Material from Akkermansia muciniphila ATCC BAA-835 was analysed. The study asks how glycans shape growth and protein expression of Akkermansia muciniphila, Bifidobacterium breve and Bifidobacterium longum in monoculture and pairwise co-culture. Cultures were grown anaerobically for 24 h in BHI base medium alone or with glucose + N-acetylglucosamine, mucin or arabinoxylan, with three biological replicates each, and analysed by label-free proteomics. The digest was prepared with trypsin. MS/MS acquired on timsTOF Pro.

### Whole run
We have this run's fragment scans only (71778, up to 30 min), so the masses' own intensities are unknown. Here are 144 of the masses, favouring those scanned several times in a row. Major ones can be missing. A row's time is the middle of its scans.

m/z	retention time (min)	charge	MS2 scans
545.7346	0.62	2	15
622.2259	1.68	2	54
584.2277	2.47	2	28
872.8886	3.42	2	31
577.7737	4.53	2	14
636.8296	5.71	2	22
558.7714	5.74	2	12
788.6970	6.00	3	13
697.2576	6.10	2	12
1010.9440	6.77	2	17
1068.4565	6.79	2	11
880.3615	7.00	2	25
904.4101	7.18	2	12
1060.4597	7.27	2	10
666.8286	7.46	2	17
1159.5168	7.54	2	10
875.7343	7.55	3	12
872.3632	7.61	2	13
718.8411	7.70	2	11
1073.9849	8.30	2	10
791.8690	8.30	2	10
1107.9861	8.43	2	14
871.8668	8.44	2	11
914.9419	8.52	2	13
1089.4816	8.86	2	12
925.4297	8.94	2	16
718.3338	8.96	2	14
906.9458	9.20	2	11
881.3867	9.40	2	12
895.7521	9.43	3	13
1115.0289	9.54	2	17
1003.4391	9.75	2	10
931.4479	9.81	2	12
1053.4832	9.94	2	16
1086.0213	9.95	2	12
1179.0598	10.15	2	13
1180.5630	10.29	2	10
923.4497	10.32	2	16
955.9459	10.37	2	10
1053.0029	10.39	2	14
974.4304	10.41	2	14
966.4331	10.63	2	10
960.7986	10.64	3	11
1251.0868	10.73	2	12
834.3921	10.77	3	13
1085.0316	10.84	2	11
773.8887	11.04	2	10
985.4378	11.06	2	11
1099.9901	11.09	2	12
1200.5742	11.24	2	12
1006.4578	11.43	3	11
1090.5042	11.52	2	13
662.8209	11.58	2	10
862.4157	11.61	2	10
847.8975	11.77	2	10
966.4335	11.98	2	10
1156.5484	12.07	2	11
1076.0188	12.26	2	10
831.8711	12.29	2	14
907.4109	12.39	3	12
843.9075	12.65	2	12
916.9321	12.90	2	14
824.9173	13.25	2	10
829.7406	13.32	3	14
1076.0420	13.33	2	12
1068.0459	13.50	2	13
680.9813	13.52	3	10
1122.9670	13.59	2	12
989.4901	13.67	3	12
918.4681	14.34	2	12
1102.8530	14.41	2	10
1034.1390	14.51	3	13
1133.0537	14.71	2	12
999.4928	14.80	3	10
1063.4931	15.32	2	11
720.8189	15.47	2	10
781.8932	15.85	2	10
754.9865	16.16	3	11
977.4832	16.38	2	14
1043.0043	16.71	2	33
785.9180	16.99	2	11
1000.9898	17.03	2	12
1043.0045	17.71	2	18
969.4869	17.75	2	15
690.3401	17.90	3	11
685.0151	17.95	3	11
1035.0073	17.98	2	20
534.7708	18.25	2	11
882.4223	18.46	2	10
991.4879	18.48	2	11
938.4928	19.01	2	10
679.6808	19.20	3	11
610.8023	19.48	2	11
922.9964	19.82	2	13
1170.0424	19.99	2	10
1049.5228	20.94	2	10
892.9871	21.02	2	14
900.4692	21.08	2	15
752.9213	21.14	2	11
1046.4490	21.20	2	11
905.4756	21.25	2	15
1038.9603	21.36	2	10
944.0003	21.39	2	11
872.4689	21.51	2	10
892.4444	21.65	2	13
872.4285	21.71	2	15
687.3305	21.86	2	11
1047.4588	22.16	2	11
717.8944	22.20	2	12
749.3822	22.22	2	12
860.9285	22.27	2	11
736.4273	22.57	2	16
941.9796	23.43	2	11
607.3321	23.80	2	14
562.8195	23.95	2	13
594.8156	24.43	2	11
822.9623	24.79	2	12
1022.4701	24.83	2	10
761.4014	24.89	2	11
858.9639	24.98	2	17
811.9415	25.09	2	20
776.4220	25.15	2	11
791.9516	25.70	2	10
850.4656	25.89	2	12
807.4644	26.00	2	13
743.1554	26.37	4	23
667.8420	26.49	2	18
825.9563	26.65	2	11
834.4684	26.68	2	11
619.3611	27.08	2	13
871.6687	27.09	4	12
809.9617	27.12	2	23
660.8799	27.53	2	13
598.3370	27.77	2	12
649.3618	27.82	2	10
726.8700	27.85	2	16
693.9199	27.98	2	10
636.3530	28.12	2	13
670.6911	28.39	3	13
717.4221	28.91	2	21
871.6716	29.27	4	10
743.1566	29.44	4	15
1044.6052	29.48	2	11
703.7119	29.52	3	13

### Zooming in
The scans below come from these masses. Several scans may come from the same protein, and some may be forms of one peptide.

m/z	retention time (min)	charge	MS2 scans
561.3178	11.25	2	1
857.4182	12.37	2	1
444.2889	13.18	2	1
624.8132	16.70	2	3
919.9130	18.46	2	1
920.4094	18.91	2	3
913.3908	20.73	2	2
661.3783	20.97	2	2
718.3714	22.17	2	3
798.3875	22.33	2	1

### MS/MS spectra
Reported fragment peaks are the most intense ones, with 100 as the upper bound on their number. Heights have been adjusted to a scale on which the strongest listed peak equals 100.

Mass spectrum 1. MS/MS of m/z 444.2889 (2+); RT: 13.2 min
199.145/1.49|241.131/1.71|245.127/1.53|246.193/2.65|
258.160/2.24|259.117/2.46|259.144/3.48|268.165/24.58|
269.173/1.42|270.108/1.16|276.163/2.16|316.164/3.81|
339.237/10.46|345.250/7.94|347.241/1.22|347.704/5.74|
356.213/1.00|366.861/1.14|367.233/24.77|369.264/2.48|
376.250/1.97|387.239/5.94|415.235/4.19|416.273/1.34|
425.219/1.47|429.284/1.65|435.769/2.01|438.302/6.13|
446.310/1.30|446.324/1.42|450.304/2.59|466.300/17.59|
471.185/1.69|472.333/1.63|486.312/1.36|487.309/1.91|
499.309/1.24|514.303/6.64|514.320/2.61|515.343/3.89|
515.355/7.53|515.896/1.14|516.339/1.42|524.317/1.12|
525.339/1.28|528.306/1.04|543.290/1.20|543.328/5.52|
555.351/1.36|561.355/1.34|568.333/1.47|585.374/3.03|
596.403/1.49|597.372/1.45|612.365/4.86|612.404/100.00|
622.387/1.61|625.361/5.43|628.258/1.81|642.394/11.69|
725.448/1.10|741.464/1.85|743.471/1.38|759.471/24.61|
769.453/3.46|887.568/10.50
Suggested sequence: KFPAVVVK
P(correct): 99%
Labelled peaks:
int(VV)	199.145
int(FP)	245.127
b2-H2O	258.160
b2-NH3	259.144
int(PAV)	268.165
int(FPA)	316.164
y3	345.250
int(PAVV)	367.233
int(FPAV)	415.235
precursor-NH3(2+)	435.769
int(PAVVV)	466.300
y5	515.355
b5	543.328
y6	612.404
b6-NH3	625.361
b6	642.394
b7	741.464
y7	759.471
precursor	887.568

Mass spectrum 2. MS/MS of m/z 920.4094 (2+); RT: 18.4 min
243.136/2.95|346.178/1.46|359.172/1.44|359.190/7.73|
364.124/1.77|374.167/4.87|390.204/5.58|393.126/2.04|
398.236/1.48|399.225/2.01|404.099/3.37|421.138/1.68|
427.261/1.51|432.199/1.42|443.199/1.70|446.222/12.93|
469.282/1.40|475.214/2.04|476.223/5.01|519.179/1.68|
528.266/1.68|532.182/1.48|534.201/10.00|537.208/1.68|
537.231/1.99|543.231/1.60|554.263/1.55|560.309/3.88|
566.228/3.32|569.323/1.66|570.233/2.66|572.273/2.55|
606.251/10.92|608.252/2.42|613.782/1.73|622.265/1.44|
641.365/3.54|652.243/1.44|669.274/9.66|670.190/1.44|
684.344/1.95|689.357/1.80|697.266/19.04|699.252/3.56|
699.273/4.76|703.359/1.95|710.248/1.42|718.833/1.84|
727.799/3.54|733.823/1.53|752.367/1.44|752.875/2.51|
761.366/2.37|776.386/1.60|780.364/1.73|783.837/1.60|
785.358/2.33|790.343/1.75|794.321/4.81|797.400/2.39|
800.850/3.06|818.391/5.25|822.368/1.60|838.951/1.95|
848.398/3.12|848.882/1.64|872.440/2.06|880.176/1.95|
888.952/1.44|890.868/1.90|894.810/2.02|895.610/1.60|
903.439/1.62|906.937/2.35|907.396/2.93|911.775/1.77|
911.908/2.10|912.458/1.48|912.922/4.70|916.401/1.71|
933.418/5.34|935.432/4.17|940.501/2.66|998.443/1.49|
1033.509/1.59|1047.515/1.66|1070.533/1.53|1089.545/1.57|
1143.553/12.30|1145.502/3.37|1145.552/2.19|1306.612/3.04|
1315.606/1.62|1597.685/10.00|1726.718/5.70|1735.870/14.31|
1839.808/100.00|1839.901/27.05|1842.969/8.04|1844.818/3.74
Suggested sequence: LEMC(cam)YPLN(deam)GSDLSPDK
P(correct): 99%
Labelled peaks:
b2	243.136
a3	346.178
y3	359.190
b3	374.167
y4	446.222
b4	534.201
y11(2+)	572.273
a5	669.274
b5	697.266
y13(2+)	733.823
y7	761.366
y14-H2O(2+)	790.343
b6	794.321
y8	818.391
b7	907.396
precursor-NH3(2+)	911.908
y9-NH3	916.401
y9	933.418
y11	1143.553
y12	1306.612
y14	1597.685
y15	1726.718
precursor	1839.808

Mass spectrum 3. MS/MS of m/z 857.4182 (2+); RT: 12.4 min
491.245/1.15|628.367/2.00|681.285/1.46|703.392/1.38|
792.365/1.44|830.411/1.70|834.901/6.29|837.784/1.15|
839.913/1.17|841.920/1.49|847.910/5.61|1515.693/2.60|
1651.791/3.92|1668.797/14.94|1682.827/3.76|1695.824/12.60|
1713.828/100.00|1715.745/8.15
Suggested sequence: no peptide assigned

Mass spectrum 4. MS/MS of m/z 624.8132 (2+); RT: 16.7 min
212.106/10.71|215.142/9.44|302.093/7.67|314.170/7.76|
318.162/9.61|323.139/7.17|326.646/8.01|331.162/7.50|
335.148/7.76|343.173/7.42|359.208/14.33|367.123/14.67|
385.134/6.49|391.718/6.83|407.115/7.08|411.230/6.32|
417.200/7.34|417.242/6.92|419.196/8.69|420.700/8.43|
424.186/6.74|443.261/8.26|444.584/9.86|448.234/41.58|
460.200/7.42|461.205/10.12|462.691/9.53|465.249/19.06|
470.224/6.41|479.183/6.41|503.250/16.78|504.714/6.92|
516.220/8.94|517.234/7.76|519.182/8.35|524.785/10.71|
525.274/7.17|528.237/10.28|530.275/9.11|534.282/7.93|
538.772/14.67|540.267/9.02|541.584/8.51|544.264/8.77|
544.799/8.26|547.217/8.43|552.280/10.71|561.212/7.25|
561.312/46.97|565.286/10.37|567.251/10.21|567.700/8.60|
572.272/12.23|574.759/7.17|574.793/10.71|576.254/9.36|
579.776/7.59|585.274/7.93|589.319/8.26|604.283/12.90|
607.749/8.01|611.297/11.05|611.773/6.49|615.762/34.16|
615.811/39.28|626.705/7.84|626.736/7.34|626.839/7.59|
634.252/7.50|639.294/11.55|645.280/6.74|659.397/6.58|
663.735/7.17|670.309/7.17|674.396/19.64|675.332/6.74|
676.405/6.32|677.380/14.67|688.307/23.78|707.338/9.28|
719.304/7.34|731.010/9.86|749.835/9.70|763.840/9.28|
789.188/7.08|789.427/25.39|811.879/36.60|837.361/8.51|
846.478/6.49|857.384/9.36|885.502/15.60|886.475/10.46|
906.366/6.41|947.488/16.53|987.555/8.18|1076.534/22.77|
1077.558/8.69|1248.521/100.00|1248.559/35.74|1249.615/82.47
Suggested sequence: TAEGTDLIIC(cam)R
P(correct): 99%
Labelled peaks:
y2	335.148
y3	448.234
b5	460.200
y8-H2O(2+)	465.249
y9(2+)	538.772
y4	561.312
y10-H2O(2+)	565.286
precursor-H2O(2+)	615.811
b7-H2O	670.309
y5	674.396
b7	688.307
y6	789.427
y8	947.488
y9	1076.534

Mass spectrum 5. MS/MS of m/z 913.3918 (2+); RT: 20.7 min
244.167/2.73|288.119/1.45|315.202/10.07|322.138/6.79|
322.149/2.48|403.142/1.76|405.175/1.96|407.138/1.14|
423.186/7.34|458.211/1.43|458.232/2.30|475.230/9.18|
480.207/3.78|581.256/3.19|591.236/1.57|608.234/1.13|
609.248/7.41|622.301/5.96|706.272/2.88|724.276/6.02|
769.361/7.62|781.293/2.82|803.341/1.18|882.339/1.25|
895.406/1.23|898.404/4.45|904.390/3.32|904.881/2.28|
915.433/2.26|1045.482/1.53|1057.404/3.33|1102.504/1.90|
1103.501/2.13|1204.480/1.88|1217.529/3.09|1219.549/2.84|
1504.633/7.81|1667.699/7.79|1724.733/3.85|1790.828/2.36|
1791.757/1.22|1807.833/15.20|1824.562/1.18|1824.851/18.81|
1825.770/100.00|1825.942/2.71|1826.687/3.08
Suggested sequence: TGYTGEDGFEFFC(cam)PAK
P(correct): 99%
Labelled peaks:
int(TGE)	288.119
y3	315.202
b3	322.138
int(TGED)	403.142
b4-H2O	405.175
b4	423.186
y4-NH3	458.211
y4	475.230
b5	480.207
a6	581.256
b6-H2O	591.236
b6	609.248
y5	622.301
b7-H2O	706.272
b7	724.276
y6	769.361
b8	781.293
y7	898.404
precursor-H2O(2+)	904.390
precursor-NH3(2+)	904.881
y8	1045.482
b10	1057.404
y9	1102.504
y9 iso1	1103.501
b11	1204.480
y10	1217.529
y13	1504.633
y14	1667.699
y15	1724.733
precursor	1825.770

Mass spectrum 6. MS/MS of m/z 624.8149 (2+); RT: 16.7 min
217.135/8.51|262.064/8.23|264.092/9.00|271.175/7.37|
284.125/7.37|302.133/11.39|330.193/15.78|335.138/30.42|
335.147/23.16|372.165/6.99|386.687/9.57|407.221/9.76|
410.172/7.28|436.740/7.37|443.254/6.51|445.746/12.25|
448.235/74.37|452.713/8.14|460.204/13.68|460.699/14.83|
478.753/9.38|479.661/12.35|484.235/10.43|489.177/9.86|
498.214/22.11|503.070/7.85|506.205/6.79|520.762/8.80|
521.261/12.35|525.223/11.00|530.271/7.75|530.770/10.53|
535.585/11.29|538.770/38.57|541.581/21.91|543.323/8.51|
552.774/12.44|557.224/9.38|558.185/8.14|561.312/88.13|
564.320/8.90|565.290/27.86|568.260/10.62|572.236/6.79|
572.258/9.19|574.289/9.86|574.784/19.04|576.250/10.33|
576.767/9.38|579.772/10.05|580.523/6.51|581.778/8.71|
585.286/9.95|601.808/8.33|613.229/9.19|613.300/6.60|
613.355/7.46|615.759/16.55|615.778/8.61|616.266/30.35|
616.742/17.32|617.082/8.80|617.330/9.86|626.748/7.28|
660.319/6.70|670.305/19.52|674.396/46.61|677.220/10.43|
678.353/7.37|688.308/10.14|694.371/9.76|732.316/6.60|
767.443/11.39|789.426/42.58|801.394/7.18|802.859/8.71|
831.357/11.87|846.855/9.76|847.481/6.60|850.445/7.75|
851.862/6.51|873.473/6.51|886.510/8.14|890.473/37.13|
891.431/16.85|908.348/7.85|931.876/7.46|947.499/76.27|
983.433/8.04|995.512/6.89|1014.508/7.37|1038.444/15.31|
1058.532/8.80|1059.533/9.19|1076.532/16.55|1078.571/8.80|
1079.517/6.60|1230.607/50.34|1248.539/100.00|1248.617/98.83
The same precursor as scan 4 and at about the same time. The peaks in common include that scan's y2, y3, y4, y5, y6, y8, y9 and y9(2+).
Suggested sequence: TAEGTDLIIC(cam)R
P(correct): 99%
Labelled peaks:
b3-H2O	284.125
b3	302.133
y2	335.147
y7-H2O(2+)	436.740
y7(2+)	445.746
y3	448.235
b5	460.204
y9(2+)	538.770
b6-H2O	557.224
y4	561.312
y10-H2O(2+)	565.290
y10(2+)	574.289
a7	660.319
b7-H2O	670.305
y5	674.396
b7	688.308
y6	789.426
b8	801.394
y7	890.473
y8	947.499
y9-H2O	1058.532
y9-H2O iso1	1059.533
y9	1076.532
precursor	1248.617

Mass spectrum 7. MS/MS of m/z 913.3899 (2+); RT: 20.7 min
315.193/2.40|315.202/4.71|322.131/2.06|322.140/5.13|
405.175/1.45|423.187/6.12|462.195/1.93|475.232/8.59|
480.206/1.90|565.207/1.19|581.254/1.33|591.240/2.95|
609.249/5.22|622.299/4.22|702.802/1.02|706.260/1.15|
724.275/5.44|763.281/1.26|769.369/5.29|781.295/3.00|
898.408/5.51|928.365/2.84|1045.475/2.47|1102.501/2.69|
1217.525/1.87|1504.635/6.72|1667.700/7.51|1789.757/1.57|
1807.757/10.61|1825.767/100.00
Same precursor as scan 5 and at about the same time. Shared peaks include scan 5's y5, y6, y7, y8, y9, y10, y13 and y14.
Suggested sequence: TGYTGEDGFEFFC(cam)PAK
P(correct): 99%
Labelled peaks:
y3	315.202
b3	322.140
b4-H2O	405.175
b4	423.187
b5-H2O	462.195
y4	475.232
b5	480.206
a6	581.254
b6-H2O	591.240
b6	609.249
y5	622.299
b7-H2O	706.260
b7	724.275
b8-H2O	763.281
y6	769.369
b8	781.295
y7	898.408
b9	928.365
y8	1045.475
y9	1102.501
y10	1217.525
y13	1504.635
y14	1667.700
precursor	1825.767

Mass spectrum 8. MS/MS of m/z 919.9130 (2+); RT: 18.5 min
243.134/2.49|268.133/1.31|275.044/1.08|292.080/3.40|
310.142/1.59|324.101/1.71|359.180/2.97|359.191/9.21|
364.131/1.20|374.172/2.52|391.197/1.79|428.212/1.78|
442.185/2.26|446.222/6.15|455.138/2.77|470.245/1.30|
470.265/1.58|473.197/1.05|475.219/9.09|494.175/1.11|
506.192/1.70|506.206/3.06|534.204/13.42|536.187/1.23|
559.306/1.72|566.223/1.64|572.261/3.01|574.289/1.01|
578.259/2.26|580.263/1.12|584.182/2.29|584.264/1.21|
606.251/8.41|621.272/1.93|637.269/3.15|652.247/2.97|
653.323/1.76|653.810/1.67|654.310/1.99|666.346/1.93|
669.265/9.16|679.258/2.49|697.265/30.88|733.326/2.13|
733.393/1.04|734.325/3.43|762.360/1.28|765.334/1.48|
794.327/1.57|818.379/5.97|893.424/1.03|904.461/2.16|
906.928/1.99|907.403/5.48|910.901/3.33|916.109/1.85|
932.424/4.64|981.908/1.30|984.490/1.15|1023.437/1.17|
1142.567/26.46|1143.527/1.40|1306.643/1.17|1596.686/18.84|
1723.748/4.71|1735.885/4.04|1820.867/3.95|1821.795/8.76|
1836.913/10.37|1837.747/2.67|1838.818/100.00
Against scan 2, the neutral mass is about 0.99 Da lighter. Recurring here: scan 2's b3, b4, b5, b6, b7, y3, y4 and y8. Moved by the same mass, divided by the ion's charge: scan 2's y9 to 932.424, y11 to 1142.567, y13(2+) to 733.326, y14 to 1596.686.
Suggested sequence: LEMC(cam)YPLNGSDLSPDK
P(correct): 99%
Labelled peaks:
b2	243.134
y3	359.191
b3	374.172
y4-H2O	428.212
y4	446.222
int(MC(cam)Y)	455.138
a4	506.206
b4	534.204
y5	559.306
int(EMC(cam)Y)	584.182
int(PLNGSD)	584.264
y12(2+)	653.323
b5-H2O	679.258
b5	697.265
y13(2+)	733.326
b6	794.327
y8	818.379
b7	907.403
precursor-H2O(2+)	910.901
y9	932.424
y11	1142.567
y14	1596.686
precursor	1838.818

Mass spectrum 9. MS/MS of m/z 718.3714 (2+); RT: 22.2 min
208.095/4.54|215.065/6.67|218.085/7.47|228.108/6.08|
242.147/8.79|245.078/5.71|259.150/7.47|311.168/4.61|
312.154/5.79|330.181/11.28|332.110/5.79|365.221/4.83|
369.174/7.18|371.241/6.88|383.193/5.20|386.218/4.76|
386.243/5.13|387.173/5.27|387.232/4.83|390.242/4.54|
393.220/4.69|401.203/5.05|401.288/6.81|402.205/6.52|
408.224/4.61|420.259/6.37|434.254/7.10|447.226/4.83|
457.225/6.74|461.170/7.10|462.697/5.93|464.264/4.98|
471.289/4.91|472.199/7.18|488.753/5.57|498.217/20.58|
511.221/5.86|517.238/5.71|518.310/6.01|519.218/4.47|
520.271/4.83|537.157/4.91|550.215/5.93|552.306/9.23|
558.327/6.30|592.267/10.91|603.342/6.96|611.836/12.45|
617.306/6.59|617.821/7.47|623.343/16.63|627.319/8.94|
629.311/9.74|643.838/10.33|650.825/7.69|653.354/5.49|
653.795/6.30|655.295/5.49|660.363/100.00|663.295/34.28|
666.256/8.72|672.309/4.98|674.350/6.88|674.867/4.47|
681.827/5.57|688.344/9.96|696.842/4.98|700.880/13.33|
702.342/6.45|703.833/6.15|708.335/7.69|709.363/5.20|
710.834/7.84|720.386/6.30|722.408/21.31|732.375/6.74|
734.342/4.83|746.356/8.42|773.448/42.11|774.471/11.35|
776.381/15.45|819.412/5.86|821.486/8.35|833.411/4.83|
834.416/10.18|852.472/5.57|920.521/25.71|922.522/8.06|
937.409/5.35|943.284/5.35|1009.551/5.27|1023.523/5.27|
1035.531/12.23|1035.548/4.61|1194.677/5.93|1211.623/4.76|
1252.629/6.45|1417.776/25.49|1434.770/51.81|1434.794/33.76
Suggested sequence: ALDTDFIGSDILR
P(correct): 99%
Labelled peaks:
int(DTD)	332.110
b4-H2O	383.193
y7(2+)	387.232
b4	401.203
y3	401.288
b5-H2O	498.217
y5	603.342
y11-H2O(2+)	617.306
y6	660.363
b6	663.295
y12-NH3(2+)	674.350
precursor-H2O(2+)	709.363
y7	773.448
b7	776.381
b8	833.411
y8	920.521
y9	1035.548

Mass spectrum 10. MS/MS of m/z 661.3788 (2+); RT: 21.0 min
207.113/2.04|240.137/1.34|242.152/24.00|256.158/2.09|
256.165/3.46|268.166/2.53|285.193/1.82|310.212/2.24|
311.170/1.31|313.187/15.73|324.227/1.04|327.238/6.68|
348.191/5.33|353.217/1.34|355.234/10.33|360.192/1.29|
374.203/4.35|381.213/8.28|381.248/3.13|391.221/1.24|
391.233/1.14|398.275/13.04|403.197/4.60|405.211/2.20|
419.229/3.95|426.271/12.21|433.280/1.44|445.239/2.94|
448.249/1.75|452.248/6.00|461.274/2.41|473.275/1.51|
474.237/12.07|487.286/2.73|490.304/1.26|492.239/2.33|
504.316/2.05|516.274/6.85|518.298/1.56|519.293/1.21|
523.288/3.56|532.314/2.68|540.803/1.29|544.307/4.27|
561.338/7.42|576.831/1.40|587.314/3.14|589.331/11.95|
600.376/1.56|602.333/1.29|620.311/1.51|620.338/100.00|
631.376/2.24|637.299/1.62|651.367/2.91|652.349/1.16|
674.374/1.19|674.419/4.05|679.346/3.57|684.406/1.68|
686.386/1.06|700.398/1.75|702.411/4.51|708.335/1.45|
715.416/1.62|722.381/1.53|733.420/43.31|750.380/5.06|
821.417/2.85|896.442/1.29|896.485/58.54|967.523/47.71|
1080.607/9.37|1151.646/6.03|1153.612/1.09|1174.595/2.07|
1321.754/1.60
Suggested sequence: GIALAYLPAAYAK
P(correct): 99%
Labelled peaks:
b3	242.152
int(ALA)	256.165
a4	327.238
int(LAY)	348.191
int(LPAA)	353.217
b4	355.234
y3	381.213
a5	398.275
int(PAAY)	403.197
int(ALAY)	419.229
b5	426.271
y4	452.248
int(LAYL)	461.274
int(PAAYA)	474.237
y5	523.288
y10(2+)	540.803
a6	561.338
b6	589.331
y6	620.338
a7	674.419
b7-H2O	684.406
b7	702.411
y7	733.420
y8	896.485
y9	967.523
y10	1080.607
y11	1151.646
precursor	1321.754

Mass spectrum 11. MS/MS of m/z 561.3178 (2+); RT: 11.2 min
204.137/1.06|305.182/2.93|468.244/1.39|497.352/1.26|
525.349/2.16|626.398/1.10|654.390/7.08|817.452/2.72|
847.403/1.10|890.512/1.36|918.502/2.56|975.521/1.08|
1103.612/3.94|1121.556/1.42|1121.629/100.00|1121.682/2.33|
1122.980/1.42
Suggested sequence: RLAAIEYTGK
P(correct): 99%
Labelled peaks:
y2	204.137
y3	305.182
y4	468.244
a5	497.352
b5	525.349
a6	626.398
b6	654.390
b7	817.452
a8	890.512
b8	918.502
b9	975.521
precursor	1121.629

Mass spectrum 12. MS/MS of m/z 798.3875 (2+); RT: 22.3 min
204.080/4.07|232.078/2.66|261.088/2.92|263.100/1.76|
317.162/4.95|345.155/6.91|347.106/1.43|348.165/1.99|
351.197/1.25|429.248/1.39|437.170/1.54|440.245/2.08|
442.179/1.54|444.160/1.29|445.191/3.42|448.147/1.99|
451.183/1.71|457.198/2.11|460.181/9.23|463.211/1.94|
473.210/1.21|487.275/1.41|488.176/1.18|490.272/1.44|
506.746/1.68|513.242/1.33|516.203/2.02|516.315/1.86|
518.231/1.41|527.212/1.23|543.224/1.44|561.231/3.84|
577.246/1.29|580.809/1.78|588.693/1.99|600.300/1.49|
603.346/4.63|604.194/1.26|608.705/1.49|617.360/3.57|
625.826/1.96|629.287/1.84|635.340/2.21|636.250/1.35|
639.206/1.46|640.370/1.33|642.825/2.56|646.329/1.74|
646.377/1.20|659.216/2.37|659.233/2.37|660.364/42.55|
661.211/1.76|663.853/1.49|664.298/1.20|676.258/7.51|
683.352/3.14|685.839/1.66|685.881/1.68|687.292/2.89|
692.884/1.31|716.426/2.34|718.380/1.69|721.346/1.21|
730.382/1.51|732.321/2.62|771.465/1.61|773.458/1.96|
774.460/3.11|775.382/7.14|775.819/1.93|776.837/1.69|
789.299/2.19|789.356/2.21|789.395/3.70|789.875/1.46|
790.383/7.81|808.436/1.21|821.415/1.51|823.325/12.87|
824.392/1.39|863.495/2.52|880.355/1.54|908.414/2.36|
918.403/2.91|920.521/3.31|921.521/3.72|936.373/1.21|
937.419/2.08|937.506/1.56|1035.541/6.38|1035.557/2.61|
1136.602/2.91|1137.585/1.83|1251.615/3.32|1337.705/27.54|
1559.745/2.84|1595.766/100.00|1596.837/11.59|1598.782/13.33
Against scan 9, this peptide measures about 160.03 Da heavier. Recurring here: scan 9's y5, y6, y7, y8 and y9. Shifted by that mass: scan 9's b4 to 561.231 (b5 here), b6 to 823.325 (b7 here).
Suggested sequence: C(cam)ALDTDFIGSDILR
P(correct): 99%
Labelled peaks:
a2	204.080
b2	232.078
a3	317.162
b3	345.155
b4-H2O	442.179
int(LDTD)	445.191
b4	460.181
y4	516.315
b5-H2O	543.224
b5	561.231
y5	603.346
y6	660.364
b6	676.258
y13(2+)	718.380
y7	773.458
precursor-H2O(2+)	789.395
precursor-NH3(2+)	789.875
b7	823.325
b8-H2O	918.403
y8	920.521
y8 iso1	921.521
y9	1035.541
y10	1136.602
y11	1251.615
precursor	1595.766

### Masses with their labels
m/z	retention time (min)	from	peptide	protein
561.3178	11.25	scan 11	RLAAIEYTGK	gcvT
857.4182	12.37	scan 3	unknown	-
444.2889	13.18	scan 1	KFPAVVVK	gcvT
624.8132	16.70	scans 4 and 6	TAEGTDLIIC(cam)R	gcvT
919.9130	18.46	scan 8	LEMC(cam)YPLNGSDLSPDK	gcvT
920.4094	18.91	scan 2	LEMC(cam)YPLN(deam)GSDLSPDK	gcvT
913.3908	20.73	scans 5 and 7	TGYTGEDGFEFFC(cam)PAK	gcvT
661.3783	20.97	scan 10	GIALAYLPAAYAK	gcvT
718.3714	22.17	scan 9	ALDTDFIGSDILR	gcvT
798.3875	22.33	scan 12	C(cam)ALDTDFIGSDILR	gcvT

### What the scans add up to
- Scans 1, 2, 4, 5, 6, 7, 8, 9, 10, 11 and 12: 8 peptides of Aminomethyltransferase (gcvT, B2UNH2). These scans cover residues 178-204, 231-246, 257-270, 280-289, 322-334 and 347-354 of its 361 residues.